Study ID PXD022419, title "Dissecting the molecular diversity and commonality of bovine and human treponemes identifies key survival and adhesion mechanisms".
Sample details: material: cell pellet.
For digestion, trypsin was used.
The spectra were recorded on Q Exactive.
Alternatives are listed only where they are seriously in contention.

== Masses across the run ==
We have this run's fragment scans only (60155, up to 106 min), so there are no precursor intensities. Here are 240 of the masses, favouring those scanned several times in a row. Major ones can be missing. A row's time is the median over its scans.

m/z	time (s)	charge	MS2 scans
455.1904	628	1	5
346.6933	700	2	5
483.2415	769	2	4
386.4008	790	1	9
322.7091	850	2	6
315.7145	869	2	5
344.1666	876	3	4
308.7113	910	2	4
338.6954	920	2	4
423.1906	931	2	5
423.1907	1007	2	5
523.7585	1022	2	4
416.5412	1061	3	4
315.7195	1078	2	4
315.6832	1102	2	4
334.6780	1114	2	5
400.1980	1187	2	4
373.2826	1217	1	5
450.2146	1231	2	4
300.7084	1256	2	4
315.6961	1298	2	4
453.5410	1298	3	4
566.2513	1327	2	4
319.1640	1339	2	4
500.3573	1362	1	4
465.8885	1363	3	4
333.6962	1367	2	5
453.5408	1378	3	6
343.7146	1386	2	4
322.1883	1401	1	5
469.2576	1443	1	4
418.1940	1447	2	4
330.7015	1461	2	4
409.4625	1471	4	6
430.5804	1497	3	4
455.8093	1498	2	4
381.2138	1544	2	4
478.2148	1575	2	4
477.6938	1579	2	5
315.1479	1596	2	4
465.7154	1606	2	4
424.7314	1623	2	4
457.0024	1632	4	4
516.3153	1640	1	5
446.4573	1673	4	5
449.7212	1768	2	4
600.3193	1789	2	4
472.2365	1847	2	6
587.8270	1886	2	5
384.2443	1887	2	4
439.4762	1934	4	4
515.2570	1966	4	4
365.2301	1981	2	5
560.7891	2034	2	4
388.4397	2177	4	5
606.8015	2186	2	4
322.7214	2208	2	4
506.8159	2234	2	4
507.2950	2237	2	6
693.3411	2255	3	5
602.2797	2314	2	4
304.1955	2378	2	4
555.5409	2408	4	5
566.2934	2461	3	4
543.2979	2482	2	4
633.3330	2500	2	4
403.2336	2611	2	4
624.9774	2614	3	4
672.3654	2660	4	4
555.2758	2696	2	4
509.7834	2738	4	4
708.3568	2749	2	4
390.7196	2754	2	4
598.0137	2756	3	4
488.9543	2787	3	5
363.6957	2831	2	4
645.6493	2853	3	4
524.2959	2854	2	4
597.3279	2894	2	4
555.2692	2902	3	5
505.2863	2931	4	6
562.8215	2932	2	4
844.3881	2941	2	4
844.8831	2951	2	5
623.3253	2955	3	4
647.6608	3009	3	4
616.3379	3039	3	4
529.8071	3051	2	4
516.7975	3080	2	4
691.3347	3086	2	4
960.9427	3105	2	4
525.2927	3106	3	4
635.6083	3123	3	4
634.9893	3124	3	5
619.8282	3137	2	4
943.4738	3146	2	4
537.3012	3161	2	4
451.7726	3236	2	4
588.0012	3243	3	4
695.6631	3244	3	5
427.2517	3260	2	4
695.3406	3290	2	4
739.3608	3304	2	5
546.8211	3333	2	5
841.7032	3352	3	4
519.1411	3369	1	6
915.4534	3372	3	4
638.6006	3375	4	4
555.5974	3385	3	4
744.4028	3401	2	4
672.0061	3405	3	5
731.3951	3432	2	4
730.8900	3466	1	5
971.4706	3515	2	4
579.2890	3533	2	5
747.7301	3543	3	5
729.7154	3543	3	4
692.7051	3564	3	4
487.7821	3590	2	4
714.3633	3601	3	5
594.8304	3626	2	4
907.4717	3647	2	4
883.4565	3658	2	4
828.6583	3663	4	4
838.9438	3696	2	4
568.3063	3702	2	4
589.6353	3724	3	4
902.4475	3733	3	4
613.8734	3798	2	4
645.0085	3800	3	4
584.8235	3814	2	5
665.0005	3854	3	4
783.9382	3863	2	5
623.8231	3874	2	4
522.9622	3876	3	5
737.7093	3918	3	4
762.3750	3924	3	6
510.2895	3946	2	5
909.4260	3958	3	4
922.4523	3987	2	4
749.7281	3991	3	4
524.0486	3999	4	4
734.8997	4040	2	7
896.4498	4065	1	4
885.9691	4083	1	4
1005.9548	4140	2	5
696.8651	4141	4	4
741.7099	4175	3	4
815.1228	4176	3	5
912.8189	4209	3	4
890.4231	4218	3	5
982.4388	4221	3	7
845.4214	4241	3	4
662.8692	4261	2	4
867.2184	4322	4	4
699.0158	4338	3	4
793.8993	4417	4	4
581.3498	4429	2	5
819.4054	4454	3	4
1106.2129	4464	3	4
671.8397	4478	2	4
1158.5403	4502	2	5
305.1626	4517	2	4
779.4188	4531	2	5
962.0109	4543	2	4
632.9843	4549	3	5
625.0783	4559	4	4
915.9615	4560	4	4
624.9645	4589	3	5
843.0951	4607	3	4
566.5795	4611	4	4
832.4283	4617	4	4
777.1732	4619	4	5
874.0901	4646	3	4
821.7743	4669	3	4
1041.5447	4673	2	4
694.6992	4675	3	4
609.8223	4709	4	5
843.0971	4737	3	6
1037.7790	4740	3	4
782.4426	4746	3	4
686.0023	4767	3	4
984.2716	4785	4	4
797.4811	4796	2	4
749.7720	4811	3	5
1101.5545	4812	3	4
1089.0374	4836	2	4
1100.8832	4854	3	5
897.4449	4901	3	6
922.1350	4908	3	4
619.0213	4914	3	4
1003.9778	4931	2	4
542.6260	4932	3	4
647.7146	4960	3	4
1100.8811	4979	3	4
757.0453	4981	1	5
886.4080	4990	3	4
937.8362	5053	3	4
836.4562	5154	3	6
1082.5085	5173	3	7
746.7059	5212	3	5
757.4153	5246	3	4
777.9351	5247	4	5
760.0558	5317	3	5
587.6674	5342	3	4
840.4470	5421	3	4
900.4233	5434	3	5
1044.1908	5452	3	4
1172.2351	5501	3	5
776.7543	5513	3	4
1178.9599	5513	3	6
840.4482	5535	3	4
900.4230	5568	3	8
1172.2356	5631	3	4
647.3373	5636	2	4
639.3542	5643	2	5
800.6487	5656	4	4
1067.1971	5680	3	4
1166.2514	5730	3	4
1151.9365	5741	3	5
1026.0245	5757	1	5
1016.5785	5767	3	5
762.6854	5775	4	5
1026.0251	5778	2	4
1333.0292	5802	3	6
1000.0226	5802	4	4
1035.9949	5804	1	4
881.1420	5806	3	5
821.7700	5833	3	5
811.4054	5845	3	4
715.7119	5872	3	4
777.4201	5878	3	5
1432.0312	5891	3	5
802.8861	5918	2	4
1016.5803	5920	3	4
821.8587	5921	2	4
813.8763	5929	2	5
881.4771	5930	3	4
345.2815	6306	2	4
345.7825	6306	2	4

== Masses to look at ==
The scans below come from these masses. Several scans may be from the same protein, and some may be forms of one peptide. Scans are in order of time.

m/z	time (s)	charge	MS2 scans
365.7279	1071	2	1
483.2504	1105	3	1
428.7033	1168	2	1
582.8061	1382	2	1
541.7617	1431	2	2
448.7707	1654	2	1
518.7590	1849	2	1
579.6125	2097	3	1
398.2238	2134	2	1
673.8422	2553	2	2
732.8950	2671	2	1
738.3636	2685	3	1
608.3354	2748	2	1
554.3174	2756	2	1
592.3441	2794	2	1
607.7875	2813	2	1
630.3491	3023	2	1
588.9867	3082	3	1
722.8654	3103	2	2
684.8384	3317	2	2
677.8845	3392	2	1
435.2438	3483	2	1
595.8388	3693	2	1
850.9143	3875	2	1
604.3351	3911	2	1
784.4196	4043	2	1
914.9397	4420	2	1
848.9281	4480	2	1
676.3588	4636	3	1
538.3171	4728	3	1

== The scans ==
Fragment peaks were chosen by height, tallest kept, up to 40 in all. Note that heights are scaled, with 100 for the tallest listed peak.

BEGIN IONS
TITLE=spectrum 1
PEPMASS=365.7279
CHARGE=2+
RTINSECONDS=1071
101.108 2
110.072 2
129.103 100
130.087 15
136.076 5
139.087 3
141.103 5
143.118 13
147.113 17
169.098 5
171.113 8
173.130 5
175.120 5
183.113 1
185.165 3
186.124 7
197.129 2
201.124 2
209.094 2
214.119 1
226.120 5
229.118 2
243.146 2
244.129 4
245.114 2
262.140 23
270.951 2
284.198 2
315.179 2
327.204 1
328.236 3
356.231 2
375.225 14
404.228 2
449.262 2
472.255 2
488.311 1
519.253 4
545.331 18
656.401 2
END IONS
First choice: GKGILDK
Estimated confidence: 0.99
What each peak is: 101.11: Imm-K, 129.10: y1-H2O, 130.09: y1-NH3, 147.11: y1, 169.10: b2-NH3, 186.12: b2, 226.12: b3-NH3, 243.15: b3, 244.13: y2-H2O, 245.11: y2-NH3, 262.14: y2, 284.20: GIL internal, 328.24: a4, 356.23: b4, 375.23: y3, 488.31: y4, 545.33: y5, 656.40: y6-NH3

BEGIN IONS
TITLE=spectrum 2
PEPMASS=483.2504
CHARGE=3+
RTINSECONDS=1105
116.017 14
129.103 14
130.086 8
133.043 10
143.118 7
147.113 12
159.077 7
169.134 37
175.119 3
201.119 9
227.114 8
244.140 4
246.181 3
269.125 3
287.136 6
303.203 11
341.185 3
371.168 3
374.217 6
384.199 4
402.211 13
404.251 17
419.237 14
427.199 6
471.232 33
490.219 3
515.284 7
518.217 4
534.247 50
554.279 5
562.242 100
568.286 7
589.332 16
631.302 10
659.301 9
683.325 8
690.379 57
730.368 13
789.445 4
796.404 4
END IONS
First choice: SRGTC[+57.0215]PVTGQTGVK
Estimated confidence: 0.99
What each peak is: 129.10: y1-H2O, 130.09: y1-NH3, 133.04: Imm-C(cam), 147.11: y1, 159.08: GT internal, 227.11: b2-NH3, 244.14: b2, 246.18: y2, 269.13: TGQ-H2O internal, 287.14: TGQ internal, 303.20: y3, 371.17: b7-NH3++, 374.22: a4, 384.20: b4-H2O, 402.21: b4, 404.25: y4, 515.28: y5-NH3, 534.25: a5, 562.24: b5, 589.33: y6, 631.30: a6, 659.30: b6, 690.38: y7, 789.45: y8

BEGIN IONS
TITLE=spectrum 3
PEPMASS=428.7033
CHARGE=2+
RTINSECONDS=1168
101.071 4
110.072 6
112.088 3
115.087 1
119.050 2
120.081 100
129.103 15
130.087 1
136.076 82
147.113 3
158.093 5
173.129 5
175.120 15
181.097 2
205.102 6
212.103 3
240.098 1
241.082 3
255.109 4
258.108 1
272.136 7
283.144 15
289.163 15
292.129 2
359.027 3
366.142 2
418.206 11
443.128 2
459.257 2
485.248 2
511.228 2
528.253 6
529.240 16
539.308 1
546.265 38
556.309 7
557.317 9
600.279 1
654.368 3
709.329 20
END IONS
First choice: none found

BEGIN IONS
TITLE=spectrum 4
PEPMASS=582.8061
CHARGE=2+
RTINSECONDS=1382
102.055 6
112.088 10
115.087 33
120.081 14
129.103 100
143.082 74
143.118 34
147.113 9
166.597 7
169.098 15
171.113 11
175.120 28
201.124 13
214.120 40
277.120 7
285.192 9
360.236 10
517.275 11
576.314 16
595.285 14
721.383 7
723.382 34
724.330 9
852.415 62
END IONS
First choice: AAAVEFSEGRK
Estimated confidence: 0.99
What each peak is: 102.06: Imm-E, 112.09: Imm-R-NH3, 115.09: a2, 120.08: Imm-F, 129.10: y1-H2O, 143.08: b2, 143.12: AV-CO internal, 147.11: y1, 171.11: AV internal, 214.12: b3, 277.12: EF internal, 360.24: y3, 576.31: y5, 723.38: y6

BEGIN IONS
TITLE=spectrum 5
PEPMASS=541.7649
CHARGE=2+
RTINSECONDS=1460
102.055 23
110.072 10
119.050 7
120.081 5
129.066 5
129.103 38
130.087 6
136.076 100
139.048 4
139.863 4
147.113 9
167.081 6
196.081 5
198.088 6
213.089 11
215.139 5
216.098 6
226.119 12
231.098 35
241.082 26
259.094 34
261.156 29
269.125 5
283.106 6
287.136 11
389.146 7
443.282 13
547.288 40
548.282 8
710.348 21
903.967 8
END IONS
First choice: unidentified

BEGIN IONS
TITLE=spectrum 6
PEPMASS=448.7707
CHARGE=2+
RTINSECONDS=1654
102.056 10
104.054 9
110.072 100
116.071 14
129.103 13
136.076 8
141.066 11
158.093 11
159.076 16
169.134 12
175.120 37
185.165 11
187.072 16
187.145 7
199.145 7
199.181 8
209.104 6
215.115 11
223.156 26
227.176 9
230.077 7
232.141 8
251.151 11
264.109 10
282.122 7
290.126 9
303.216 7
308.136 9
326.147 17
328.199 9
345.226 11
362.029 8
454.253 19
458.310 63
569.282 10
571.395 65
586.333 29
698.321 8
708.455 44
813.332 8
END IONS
First choice: STHILLGR
Estimated confidence: 0.99
What each peak is: 110.07: Imm-H, 158.09: y1-NH3, 175.12: y1, 199.18: IL-CO internal, 215.12: y2-NH3, 223.16: HI-CO internal, 227.18: IL internal, 232.14: y2, 251.15: HI internal, 308.14: b3-H2O, 326.15: b3, 328.20: y3-NH3, 345.23: y3, 458.31: y4, 571.40: y5, 708.46: y6

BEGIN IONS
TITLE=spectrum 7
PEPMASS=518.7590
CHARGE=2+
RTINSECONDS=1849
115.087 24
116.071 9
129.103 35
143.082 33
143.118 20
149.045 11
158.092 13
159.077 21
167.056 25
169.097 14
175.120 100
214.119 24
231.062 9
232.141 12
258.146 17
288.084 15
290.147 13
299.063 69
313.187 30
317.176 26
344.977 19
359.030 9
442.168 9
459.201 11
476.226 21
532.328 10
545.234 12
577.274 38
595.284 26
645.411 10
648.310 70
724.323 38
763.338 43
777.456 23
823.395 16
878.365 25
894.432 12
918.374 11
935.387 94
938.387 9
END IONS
Relative to scan 4, this peptide measures about 128.09 Da lighter. Recurring here: that scan's b2 and b3. Moved by the same mass: scan 4's y3 to 232.14 (y2 here), y6 to 595.28 (y5 here).
First choice: AAAVEFSEGR
Estimated confidence: 0.99
What each peak is: 115.09: a2, 143.08: b2, 158.09: y1-NH3, 175.12: y1, 214.12: b3, 232.14: y2, 313.19: b4, 577.27: y5-H2O, 595.28: y5, 724.32: y6, 823.40: y7, 894.43: y8
Looks chimeric with: VGDDATWDR, 2+, precursor 517.73. Ions: 290.15: y2, 476.23: y3, 648.31: y5, 763.34: y6, 878.37: y7, 935.39: y8

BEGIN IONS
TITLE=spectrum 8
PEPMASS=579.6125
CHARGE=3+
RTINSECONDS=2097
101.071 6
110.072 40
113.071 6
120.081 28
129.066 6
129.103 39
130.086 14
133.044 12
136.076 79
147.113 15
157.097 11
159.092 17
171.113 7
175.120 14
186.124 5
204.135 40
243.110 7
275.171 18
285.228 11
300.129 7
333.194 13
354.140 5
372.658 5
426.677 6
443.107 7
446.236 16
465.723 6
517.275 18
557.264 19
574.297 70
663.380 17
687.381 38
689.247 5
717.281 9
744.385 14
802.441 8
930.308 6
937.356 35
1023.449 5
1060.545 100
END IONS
First choice: FTHGNC[+57.0215]YGIIGANGAGK
Estimated confidence: 0.99
What each peak is: 101.07: GA-CO internal, 110.07: Imm-H, 120.08: Imm-F, 129.07: GA internal, 129.10: y1-H2O, 130.09: y1-NH3, 133.04: Imm-C(cam), 136.08: Imm-Y, 147.11: y1, 171.11: GI internal, 186.12: y2-H2O, 204.14: y2, 243.11: GAN internal, 275.17: y3, 300.13: GANG internal, 446.24: y5, 517.28: y6, 557.26: y7-NH3, 574.30: y7, 687.38: y8, 717.28: b6, 937.36: b8

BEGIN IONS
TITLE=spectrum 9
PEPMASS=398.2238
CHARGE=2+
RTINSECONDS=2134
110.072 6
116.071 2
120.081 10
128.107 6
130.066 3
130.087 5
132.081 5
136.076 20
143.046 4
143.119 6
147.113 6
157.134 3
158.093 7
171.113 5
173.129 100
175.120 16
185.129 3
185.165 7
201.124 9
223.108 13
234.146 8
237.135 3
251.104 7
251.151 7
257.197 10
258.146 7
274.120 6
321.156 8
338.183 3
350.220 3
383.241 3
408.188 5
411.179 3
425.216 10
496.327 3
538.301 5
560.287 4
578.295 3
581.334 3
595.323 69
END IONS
First choice: SLGLSYR
Estimated confidence: 0.99
What each peak is: 136.08: Imm-Y, 143.12: LG-CO internal, 158.09: y1-NH3, 171.11: LG internal, 173.13: a2, 175.12: y1, 201.12: b2, 223.11: SY-CO internal, 251.10: SY internal, 258.15: b3, 321.16: y2-NH3, 338.18: y2, 408.19: y3-NH3, 425.22: y3, 538.30: y4, 578.30: y5-NH3, 595.32: y5

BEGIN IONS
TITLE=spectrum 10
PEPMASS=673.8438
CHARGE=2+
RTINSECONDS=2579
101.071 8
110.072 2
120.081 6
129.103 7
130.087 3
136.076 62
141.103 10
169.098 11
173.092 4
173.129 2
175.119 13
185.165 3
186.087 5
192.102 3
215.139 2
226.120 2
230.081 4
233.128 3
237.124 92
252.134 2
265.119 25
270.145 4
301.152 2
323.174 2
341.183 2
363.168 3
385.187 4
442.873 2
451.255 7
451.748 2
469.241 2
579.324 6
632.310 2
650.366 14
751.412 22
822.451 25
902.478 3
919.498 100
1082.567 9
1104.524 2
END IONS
First choice: TYYPATAQYIR
Estimated confidence: 0.99
What each peak is: 101.07: Imm-Q, 136.08: Imm-Y, 141.10: PA-CO internal, 169.10: PA internal, 173.09: AT internal, 175.12: y1, 237.12: a2, 252.13: PAT-H2O internal, 265.12: b2, 270.15: PAT internal, 301.15: TAQ internal, 341.18: PATA internal, 363.17: AQY internal, 451.26: y8-H2O++, 451.75: y8-NH3++, 469.24: PATAQ internal, 579.32: y4, 650.37: y5, 751.41: y6, 822.45: y7, 902.48: y8-NH3, 919.50: y8, 1082.57: y9

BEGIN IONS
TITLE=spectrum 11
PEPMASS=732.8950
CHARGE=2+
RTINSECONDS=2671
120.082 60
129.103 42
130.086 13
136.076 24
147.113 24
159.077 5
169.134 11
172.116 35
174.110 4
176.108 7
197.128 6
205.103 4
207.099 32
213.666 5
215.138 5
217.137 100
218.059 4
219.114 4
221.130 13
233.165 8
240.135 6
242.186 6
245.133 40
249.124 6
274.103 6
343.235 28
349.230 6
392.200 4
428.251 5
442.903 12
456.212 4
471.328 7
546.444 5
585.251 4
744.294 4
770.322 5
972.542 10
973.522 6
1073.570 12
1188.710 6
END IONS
First choice: MLFTGDESLKPVK
Estimated confidence: 0.99
What each peak is: 120.08: Imm-F, 129.10: y1-H2O, 130.09: y1-NH3, 147.11: y1, 159.08: TG internal, 169.13: PV-CO internal, 197.13: PV internal, 217.14: a2, 221.13: FT-CO internal, 242.19: LK internal, 245.13: b2, 249.12: FT internal, 274.10: TGD internal, 343.24: y3, 392.20: b3, 471.33: y4, 972.54: y9, 1073.57: y10

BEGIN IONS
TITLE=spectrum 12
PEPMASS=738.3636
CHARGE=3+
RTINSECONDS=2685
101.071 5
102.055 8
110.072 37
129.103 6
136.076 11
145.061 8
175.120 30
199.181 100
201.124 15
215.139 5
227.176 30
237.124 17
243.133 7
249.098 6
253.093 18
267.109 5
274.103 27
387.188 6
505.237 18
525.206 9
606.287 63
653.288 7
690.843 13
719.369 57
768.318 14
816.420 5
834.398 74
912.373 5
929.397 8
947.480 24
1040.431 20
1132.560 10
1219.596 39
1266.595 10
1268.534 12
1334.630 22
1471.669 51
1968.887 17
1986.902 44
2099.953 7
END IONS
First choice: ILSGELEHDSGQIDITSNER
Estimated confidence: 0.99
What each peak is: 101.07: Imm-Q, 102.06: Imm-E, 110.07: Imm-H, 145.06: SG internal, 175.12: y1, 199.18: a2, 201.12: LS internal, 215.14: IT internal, 227.18: b2, 243.13: EL internal, 249.10: EH-H2O internal, 253.09: HD internal, 267.11: EH internal, 274.10: SGE internal, 387.19: LSGE internal, 505.24: y4, 606.29: y5, 719.37: y6, 834.40: y7, 947.48: y8, 1132.56: y10, 1219.60: y11, 1266.60: b12, 1334.63: y12, 1471.67: y13, 1968.89: y18-H2O, 1986.90: y18

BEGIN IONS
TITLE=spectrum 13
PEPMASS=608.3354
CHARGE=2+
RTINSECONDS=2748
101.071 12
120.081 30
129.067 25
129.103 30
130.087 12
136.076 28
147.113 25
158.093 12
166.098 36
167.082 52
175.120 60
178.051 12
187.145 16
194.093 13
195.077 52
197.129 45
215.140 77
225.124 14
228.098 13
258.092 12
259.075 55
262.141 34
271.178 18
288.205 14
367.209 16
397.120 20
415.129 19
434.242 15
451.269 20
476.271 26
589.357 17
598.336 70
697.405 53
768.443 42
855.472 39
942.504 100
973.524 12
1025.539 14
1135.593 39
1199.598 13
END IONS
First choice: EIGNNVLTLDK
Estimated confidence: 0.99
What each peak is: 129.10: y1-H2O, 130.09: y1-NH3, 147.11: y1, 215.14: a2, 225.12: b2-H2O, 262.14: y2, 476.27: y4, 589.36: y5, 973.52: y9
Looks chimeric with: QM[+15.9949]SSAVFYLR, 2+, precursor 609.31. Ions: 175.12: y1, 288.21: y2, 451.27: y3, 598.34: y4, 697.41: y5, 768.44: y6, 855.47: y7, 942.50: y8

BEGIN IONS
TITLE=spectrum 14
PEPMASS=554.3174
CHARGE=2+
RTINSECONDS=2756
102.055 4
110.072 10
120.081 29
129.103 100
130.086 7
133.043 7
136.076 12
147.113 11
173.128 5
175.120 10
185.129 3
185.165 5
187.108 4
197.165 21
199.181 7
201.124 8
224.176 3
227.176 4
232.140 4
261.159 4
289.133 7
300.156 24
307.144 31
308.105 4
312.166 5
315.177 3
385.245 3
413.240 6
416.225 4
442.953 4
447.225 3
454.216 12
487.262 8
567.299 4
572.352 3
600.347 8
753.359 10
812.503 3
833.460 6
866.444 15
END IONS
First choice: KIIADLFC[+57.0215]K
Estimated confidence: 0.99
What each peak is: 120.08: Imm-F, 129.10: y1-H2O, 130.09: y1-NH3, 133.04: Imm-C(cam), 147.11: y1, 224.18: b2-H2O, 289.13: y2-H2O, 300.16: IAD internal, 307.14: y2, 413.24: IIAD internal, 447.23: ADLF internal, 454.22: y3, 567.30: y4, 753.36: y6, 866.44: y7

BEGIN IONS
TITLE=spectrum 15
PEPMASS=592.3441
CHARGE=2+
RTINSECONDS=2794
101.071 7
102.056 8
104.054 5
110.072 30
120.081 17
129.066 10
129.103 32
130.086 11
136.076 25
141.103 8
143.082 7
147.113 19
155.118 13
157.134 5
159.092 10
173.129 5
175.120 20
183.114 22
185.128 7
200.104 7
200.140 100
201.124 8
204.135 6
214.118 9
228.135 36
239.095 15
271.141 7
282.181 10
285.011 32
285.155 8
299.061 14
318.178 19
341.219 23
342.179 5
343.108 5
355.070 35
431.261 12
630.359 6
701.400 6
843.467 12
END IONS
First choice: NLLAAAAQINGK
Estimated confidence: 0.99
What each peak is: 101.07: Imm-Q, 129.10: y1-H2O, 130.09: y1-NH3, 147.11: y1, 200.14: a2, 204.14: y2, 214.12: AAA internal, 228.14: b2, 271.14: AAQ internal, 285.16: ING internal, 318.18: y3, 341.22: b3, 342.18: AAAQ internal, 431.26: y4, 630.36: y6, 701.40: y7, 843.47: y9

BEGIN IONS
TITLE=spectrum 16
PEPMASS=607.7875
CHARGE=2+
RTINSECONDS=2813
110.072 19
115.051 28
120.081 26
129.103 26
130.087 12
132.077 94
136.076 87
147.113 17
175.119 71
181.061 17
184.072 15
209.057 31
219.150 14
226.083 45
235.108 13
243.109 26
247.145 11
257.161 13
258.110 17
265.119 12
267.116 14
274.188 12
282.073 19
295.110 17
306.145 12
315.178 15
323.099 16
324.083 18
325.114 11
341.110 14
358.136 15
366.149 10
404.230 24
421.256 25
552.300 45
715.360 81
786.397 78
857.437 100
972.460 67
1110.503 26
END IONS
First choice: NQDAAYMFVR
Estimated confidence: 0.99
What each peak is: 120.08: Imm-F, 136.08: Imm-Y, 175.12: y1, 219.15: FV-CO internal, 226.08: b2-NH3, 235.11: AY internal, 243.11: b2, 247.15: FV internal, 257.16: y2-NH3, 258.11: DAA internal, 267.12: YM-CO internal, 274.19: y2, 295.11: YM internal, 306.15: AAY internal, 341.11: b3-NH3, 358.14: b3, 366.15: AYM internal, 404.23: y3-NH3, 421.26: y3, 552.30: y4, 715.36: y5, 786.40: y6, 857.44: y7, 972.46: y8

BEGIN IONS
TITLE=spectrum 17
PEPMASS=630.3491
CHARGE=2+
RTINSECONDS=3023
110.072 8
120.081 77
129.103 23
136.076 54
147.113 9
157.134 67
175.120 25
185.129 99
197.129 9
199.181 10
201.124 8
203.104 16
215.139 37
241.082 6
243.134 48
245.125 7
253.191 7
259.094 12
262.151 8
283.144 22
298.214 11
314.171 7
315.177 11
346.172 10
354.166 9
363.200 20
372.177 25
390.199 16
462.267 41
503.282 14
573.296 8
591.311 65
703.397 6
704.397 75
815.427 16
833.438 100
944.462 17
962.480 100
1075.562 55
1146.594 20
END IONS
First choice: LALEEIEVTSR
Estimated confidence: 0.99
What each peak is: 157.13: a2, 175.12: y1, 185.13: b2, 201.12: VT internal, 215.14: LE-CO internal, 241.08: EE-H2O internal, 243.13: LE internal, 245.13: y2-NH3, 259.09: EE internal, 262.15: y2, 298.21: b3, 314.17: ALE internal, 346.17: y3-NH3, 354.17: LEE-H2O internal, 363.20: y3, 372.18: LEE internal, 462.27: y4, 573.30: y5-H2O, 591.31: y5, 704.40: y6, 815.43: y7-H2O, 833.44: y7, 944.46: y8-H2O, 962.48: y8, 1075.56: y9, 1146.59: y10

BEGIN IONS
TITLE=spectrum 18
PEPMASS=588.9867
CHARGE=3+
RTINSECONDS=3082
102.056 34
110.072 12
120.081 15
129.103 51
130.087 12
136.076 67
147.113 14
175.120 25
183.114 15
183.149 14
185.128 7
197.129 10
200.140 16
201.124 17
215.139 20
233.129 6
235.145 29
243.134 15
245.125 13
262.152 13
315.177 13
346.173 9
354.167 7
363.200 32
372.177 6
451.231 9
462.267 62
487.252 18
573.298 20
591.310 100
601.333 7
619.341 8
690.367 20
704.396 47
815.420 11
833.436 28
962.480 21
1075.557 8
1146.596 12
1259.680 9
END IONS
Against scan 17, this peptide measures about 505.25 Da heavier. The peaks in common include scan 17's y3, y4, y5, y6, y7, y8, y9 and y10.
First choice: VYDKLALEEIEVTSR
Estimated confidence: 0.99
What each peak is: 102.06: Imm-E, 136.08: Imm-Y, 175.12: y1, 183.11: VT-H2O internal, 185.13: LA internal, 201.12: VT internal, 215.14: LE-CO internal, 235.15: a2, 243.13: LE internal, 245.13: b2-H2O, 262.15: y2, 346.17: y3-NH3, 354.17: LEE-H2O internal, 363.20: y3, 372.18: LEE internal, 462.27: y4, 573.30: y5-H2O, 591.31: y5, 601.33: b5-H2O, 619.34: b5, 704.40: y6, 815.42: y7-H2O, 833.44: y7, 962.48: y8, 1075.56: y9, 1146.60: y10, 1259.68: y11

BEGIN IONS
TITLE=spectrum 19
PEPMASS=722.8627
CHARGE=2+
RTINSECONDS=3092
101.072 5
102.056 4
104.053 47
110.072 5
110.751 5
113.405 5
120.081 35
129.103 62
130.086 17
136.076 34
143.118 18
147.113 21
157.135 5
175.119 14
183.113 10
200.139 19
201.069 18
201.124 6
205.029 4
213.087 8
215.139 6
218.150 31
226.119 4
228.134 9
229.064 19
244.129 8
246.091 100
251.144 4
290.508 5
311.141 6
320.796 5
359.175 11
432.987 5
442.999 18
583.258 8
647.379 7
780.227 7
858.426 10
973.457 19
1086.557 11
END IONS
First choice: MNIIDKFYSDAK
Estimated confidence: 0.99
What each peak is: 104.05: Imm-M, 120.08: Imm-F, 129.10: y1-H2O, 130.09: y1-NH3, 136.08: Imm-Y, 147.11: y1, 200.14: y2-H2O, 201.12: y2-NH3, 218.15: y2, 228.13: NI internal, 229.06: b2-NH3, 244.13: DK internal, 246.09: b2, 311.14: FY internal, 359.18: b3, 858.43: y7, 973.46: y8, 1086.56: y9

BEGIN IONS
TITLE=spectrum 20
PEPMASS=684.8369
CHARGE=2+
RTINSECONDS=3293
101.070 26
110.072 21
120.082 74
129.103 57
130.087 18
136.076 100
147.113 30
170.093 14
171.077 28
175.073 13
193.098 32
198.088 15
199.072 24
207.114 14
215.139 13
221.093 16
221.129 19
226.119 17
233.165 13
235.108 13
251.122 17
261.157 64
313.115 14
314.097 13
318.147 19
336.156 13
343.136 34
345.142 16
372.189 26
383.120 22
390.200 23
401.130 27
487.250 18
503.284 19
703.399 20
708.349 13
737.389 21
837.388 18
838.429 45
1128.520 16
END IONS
First choice: QSDSITSFLENK
Estimated confidence: 0.99
What each peak is: 101.07: a1, 120.08: Imm-F, 129.10: y1-H2O, 130.09: y1-NH3, 147.11: y1, 198.09: b2-H2O, 199.07: b2-NH3, 207.11: SF-CO internal, 215.14: IT internal, 235.11: SF internal, 261.16: y2, 313.12: b3-H2O, 314.10: b3-NH3, 318.15: TSF-H2O internal, 336.16: TSF internal, 372.19: y3-H2O, 390.20: y3, 401.13: b4-NH3, 503.28: y4, 737.39: y6, 838.43: y7

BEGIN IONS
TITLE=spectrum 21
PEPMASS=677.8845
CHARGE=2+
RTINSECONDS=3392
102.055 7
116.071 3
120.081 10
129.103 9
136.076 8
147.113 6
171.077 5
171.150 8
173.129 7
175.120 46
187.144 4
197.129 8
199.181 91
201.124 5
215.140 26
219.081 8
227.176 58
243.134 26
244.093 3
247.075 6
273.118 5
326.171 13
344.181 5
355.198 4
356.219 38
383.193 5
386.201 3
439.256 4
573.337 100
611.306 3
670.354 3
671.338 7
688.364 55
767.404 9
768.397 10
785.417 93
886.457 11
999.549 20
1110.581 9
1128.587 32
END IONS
First choice: IIEITPN[+0.9840]GIIDR
Estimated confidence: 0.99
What each peak is: 102.06: Imm-E, 175.12: y1, 187.14: IT-CO internal, 197.13: IT-H2O internal, 199.18: a2, 215.14: IT internal, 227.18: b2, 243.13: IE internal, 273.12: y2-NH3, 326.17: EIT-H2O internal, 344.18: EIT internal, 356.22: b3, 383.19: PN[+0.9840]GI internal, 386.20: y3-NH3, 573.34: y5, 611.31: PN[+0.9840]GIID internal, 670.35: y6-H2O, 671.34: y6-NH3, 688.36: y6, 767.40: y7-H2O, 768.40: y7-NH3, 785.42: y7, 886.46: y8, 999.55: y9, 1110.58: y10-H2O, 1128.59: y10

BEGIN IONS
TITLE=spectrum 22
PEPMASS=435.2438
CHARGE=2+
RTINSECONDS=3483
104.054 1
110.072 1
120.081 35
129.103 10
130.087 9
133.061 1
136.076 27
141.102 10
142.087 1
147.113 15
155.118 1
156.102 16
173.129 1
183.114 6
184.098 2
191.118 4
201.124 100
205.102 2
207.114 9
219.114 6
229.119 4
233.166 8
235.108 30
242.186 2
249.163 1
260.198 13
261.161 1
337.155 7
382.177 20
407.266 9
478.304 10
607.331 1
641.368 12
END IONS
First choice: DIYAFIK
Estimated confidence: 0.98
What each peak is: 120.08: Imm-F, 129.10: y1-H2O, 130.09: y1-NH3, 136.08: Imm-Y, 147.11: y1, 191.12: AF-CO internal, 201.12: a2, 207.11: YA-CO internal, 219.11: AF internal, 229.12: b2, 233.17: FI-CO internal, 235.11: YA internal, 242.19: y2-H2O, 260.20: y2, 261.16: FI internal, 382.18: YAF internal, 407.27: y3, 478.30: y4, 641.37: y5

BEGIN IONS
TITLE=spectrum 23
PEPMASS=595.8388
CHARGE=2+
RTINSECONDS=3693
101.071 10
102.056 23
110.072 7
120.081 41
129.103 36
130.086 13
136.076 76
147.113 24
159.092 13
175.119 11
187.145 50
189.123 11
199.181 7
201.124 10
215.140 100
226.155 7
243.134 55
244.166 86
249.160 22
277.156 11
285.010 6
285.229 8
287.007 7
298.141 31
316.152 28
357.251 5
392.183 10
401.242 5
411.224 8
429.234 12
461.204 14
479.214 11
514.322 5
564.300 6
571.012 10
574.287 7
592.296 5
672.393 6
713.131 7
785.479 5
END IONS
First choice: LEYIDSLIPK
Estimated confidence: 0.99
What each peak is: 102.06: Imm-E, 129.10: y1-H2O, 130.09: y1-NH3, 136.08: Imm-Y, 147.11: y1, 201.12: SL internal, 215.14: a2, 226.16: y2-H2O, 243.13: b2, 244.17: y2, 249.16: YI-CO internal, 277.16: YI internal, 298.14: IDS-H2O internal, 316.15: IDS internal, 357.25: y3, 392.18: YID internal, 429.23: IDSL internal, 479.21: YIDS internal, 672.39: y6, 785.48: y7

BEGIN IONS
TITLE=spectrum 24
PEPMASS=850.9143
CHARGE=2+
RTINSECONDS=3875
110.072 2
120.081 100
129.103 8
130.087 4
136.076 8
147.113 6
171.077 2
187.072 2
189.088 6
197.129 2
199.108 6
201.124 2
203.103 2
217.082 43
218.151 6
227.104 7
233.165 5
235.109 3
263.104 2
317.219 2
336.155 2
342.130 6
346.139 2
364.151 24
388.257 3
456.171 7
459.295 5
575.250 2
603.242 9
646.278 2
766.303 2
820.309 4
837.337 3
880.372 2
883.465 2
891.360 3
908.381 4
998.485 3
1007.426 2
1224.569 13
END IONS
First choice: TDFLPEDNFYAAVAK
Estimated confidence: 0.99
What each peak is: 120.08: Imm-F, 129.10: y1-H2O, 130.09: y1-NH3, 136.08: Imm-Y, 147.11: y1, 189.09: a2, 199.11: PE-CO internal, 201.12: y2-NH3, 217.08: b2, 218.15: y2, 227.10: PE internal, 235.11: YA internal, 263.10: DF internal, 317.22: y3, 336.16: a3, 342.13: PED internal, 346.14: b3-H2O, 364.15: b3, 388.26: y4, 456.17: PEDN internal, 459.30: y5, 603.24: PEDNF internal, 766.30: PEDNFY internal, 883.47: y8, 998.49: y9

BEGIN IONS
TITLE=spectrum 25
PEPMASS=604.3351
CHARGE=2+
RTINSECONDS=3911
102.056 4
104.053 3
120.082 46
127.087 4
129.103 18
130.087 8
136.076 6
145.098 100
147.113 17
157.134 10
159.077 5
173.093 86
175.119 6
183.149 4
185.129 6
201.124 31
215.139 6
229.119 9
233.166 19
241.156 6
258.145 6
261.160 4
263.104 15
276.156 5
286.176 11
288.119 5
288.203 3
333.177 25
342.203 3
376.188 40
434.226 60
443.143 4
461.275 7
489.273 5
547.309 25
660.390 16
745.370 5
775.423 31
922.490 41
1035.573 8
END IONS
First choice: TALFDIITGEK
Estimated confidence: 0.99
What each peak is: 102.06: Imm-E, 120.08: Imm-F, 129.10: y1-H2O, 130.09: y1-NH3, 145.10: a2, 147.11: y1, 157.13: AL-CO internal, 159.08: TG internal, 173.09: b2, 185.13: AL internal, 201.12: DI-CO internal, 215.14: IT internal, 229.12: DI internal, 233.17: LF-CO internal, 258.15: y2-H2O, 261.16: LF internal, 263.10: FD internal, 276.16: y2, 286.18: b3, 288.12: TGE internal, 333.18: y3, 342.20: DII internal, 376.19: LFD internal, 434.23: y4, 489.27: LFDI internal, 547.31: y5, 660.39: y6, 775.42: y7, 922.49: y8, 1035.57: y9

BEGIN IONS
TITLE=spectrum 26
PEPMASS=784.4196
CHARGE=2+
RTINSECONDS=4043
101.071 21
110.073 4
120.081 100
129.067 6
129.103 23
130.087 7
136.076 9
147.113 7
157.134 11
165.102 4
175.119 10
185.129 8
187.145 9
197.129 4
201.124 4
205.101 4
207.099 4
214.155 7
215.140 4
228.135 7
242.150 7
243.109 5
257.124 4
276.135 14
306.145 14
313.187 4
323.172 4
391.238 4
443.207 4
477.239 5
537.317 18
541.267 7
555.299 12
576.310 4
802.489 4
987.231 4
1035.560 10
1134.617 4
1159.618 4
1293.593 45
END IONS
First choice: TGFQVFLQNAAIMK
Estimated confidence: 0.90
What each peak is: 101.07: Imm-Q, 120.08: Imm-F, 129.10: y1-H2O, 130.09: y1-NH3, 147.11: y1, 257.12: NAA internal, 306.15: b3, 391.24: y3, 1035.56: y9

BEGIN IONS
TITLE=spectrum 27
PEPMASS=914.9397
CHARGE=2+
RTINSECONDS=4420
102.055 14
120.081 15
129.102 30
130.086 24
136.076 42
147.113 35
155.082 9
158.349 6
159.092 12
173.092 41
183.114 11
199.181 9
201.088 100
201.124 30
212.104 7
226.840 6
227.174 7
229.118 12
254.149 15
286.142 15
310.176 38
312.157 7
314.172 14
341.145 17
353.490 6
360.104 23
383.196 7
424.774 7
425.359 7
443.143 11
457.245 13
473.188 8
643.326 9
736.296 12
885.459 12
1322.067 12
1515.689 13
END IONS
First choice: AEISAIDEDIEWFYK
Estimated confidence: 0.99
What each peak is: 102.06: Imm-E, 120.08: Imm-F, 129.10: y1-H2O, 130.09: y1-NH3, 136.08: Imm-Y, 147.11: y1, 159.09: Imm-W, 173.09: a2, 183.11: IS-H2O internal, 201.09: b2, 201.12: IS internal, 229.12: ID internal, 310.18: y2, 314.17: b3, 360.10: DED internal, 383.20: b4-H2O, 457.25: y3, 473.19: IDED internal, 643.33: y4, 885.46: y6, 1515.69: y12

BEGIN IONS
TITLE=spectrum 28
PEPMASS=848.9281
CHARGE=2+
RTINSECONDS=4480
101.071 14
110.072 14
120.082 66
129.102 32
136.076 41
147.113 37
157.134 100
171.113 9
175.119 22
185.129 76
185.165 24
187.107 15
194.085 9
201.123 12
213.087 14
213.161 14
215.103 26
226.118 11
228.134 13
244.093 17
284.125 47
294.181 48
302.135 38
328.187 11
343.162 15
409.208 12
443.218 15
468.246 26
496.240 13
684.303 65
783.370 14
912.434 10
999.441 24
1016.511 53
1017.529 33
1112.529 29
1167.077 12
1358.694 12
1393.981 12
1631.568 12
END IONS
First choice: ALVDSVLSEVGMSDFK
Estimated confidence: 0.99
What each peak is: 120.08: Imm-F, 129.10: y1-H2O, 147.11: y1, 157.13: a2, 185.13: b2, 185.17: LV-CO internal, 187.11: SV internal, 201.12: LS internal, 213.16: LV internal, 215.10: VD internal, 284.13: VDS-H2O internal, 294.18: y2, 302.14: VDS internal, 328.19: LVD internal, 409.21: y3, 468.25: b5-H2O, 496.24: y4, 684.30: y6, 783.37: y7, 999.44: y9, 1112.53: y10

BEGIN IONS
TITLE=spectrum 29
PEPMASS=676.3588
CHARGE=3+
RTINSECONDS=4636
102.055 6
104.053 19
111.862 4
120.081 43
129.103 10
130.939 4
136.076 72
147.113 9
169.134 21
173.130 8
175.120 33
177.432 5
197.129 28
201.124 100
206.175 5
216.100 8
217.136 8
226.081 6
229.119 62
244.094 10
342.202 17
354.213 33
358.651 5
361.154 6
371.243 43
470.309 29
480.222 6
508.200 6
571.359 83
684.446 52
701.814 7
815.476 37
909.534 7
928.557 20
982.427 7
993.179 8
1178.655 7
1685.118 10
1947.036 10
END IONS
First choice: DLLYTNESYLMLTVPVR
Estimated confidence: 0.99
What each peak is: 102.06: Imm-E, 104.05: Imm-M, 136.08: Imm-Y, 169.13: VP-CO internal, 175.12: y1, 197.13: VP internal, 201.12: a2, 216.10: TN internal, 226.08: NE-H2O internal, 229.12: b2, 244.09: NE internal, 342.20: b3, 354.21: y3-NH3, 371.24: y3, 470.31: y4, 571.36: y5, 684.45: y6, 815.48: y7, 928.56: y8, 1178.66: y10

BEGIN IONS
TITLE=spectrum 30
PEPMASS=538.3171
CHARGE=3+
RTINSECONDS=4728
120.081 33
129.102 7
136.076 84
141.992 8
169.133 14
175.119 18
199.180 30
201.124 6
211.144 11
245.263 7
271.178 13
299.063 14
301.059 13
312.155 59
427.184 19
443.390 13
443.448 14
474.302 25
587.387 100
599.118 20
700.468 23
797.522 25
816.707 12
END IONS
First choice: LIDPVDYPILSVLR
Estimated confidence: 0.90
What each peak is: 136.08: Imm-Y, 175.12: y1, 199.18: a2, 201.12: LS internal, 211.14: PI internal, 271.18: y2-NH3, 312.16: DPV internal, 427.18: DPVD internal, 474.30: y4, 587.39: y5, 700.47: y6, 797.52: y7

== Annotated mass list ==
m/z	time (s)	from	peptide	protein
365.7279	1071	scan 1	GKGILDK	Uncharacterized protein (A0A0B7H029)
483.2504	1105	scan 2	SRGTC[+57.0215]PVTGQTGVK	Uncharacterized protein (A0A0B7H029)
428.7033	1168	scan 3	unlabelled	-
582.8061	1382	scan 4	AAAVEFSEGRK	Uncharacterized protein (A0AAF1DBE4)
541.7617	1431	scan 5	unlabelled	-
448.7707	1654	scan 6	STHILLGR	Uncharacterized protein (A0A0B7GZN1)
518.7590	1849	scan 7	AAAVEFSEGR	Uncharacterized protein (A0AAF1DBE4)
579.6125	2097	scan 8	FTHGNC[+57.0215]YGIIGANGAGK	Probable ATP-binding protein YbiT (A0AAE6M8D2)
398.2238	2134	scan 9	SLGLSYR	Putative glutamine transport system permease protein GlnP (A0A0B7GWK8)
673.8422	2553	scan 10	TYYPATAQYIR	Tetratricopeptide repeat protein (A0A0B7GWV2)
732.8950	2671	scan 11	MLFTGDESLKPVK	Probable ATP-binding protein YbiT (A0AAE6M8D2)
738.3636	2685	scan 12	ILSGELEHDSGQIDITSNER	Probable ATP-binding protein YbiT (A0AAE6M8D2)
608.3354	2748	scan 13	EIGNNVLTLDK	Probable ATP-binding protein YbiT (A0AAE6M8D2)
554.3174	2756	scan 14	KIIADLFC[+57.0215]K	Uncharacterized protein (A0AAF1DBE4)
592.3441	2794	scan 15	NLLAAAAQINGK	Polysaccharide biosynthesis protein (A0A0B7GR84)
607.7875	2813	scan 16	NQDAAYMFVR	Polysaccharide biosynthesis protein (A0A0B7GR84)
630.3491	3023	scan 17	LALEEIEVTSR	Probable ATP-binding protein YbiT (A0AAE6M8D2)
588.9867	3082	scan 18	VYDKLALEEIEVTSR	Probable ATP-binding protein YbiT (A0AAE6M8D2)
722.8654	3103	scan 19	MNIIDKFYSDAK	Uncharacterized protein (A0AAF1DBE4)
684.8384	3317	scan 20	QSDSITSFLENK	Tetratricopeptide repeat protein (A0A0B7GWV2)
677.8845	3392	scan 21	IIEITPN[+0.9840]GIIDR	Probable ATP-binding protein YbiT (A0AAE6M8D2)
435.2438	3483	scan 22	DIYAFIK	Putative metal transport system ATP-binding protein TP_0035 (A0A0B7GSN2)
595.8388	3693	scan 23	LEYIDSLIPK	Tetratricopeptide repeat protein (A0A0B7GWV2)
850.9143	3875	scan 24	TDFLPEDNFYAAVAK	Tetratricopeptide repeat protein (A0A0B7GWV2)
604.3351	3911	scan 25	TALFDIITGEK	Probable ATP-binding protein YbiT (A0AAE6M8D2)
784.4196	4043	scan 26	TGFQVFLQNAAIMK	Tetratricopeptide repeat protein (A0A0B7GWV2)
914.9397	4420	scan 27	AEISAIDEDIEWFYK	Uncharacterized protein (A0AAF1DBE4)
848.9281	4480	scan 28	ALVDSVLSEVGMSDFK	Putative metal transport system ATP-binding protein TP_0035 (A0A0B7GSN2)
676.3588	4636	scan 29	DLLYTNESYLMLTVPVR	Uncharacterized protein (A0A0B7GZN1)
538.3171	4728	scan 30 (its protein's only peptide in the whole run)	LIDPVDYPILSVLR	Uncharacterized protein (A0A0B7GSL1) (rests on one peptide)

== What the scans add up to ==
- Scans 1 and 2: 2 peptides of Uncharacterized protein (FUT82_15570, A0A0B7H029, Treponema phagedenis). These scans cover residues 7-13 and 17-30 of its 70 residues.
- Scans 4, 7, 14, 19 and 27: 5 peptides of Uncharacterized protein (FUT82_00915, A0AAF1DBE4, Treponema phagedenis). These scans cover residues 1-12, 15-33 and 56-70 of its 125 residues.
- Scans 6 and 29: 2 peptides of Uncharacterized protein (FUT82_10520, A0A0B7GZN1, Treponema phagedenis). These scans cover residues 74-98 of its 275 residues.
- Scans 8, 11, 12, 13, 17, 18, 21 and 25: 8 peptides of Probable ATP-binding protein YbiT (FUT82_16520, A0AAE6M8D2, Treponema phagedenis). These scans cover residues 24-40, 46-65, 288-302, 314-324, 365-375, 430-442 and 510-521 of its 551 residues.
- Scans 10, 20, 23, 24 and 26: 5 peptides of Tetratricopeptide repeat protein (FUT82_12925, A0A0B7GWV2, Treponema phagedenis). These scans cover residues 35-44, 161-174, 304-314, 325-336 and 432-446 of its 555 residues.
- Scans 15 and 16: 2 peptides of Polysaccharide biosynthesis protein (FUT82_03130, A0A0B7GR84, Treponema phagedenis). These scans cover residues 297-308 and 310-319 of its 489 residues.
- Scans 22 and 28: 2 peptides of Putative metal transport system ATP-binding protein TP_0035 (TPHV1_20176, A0A0B7GSN2, Treponema phagedenis). These scans cover residues 106-121 and 165-171 of its 233 residues.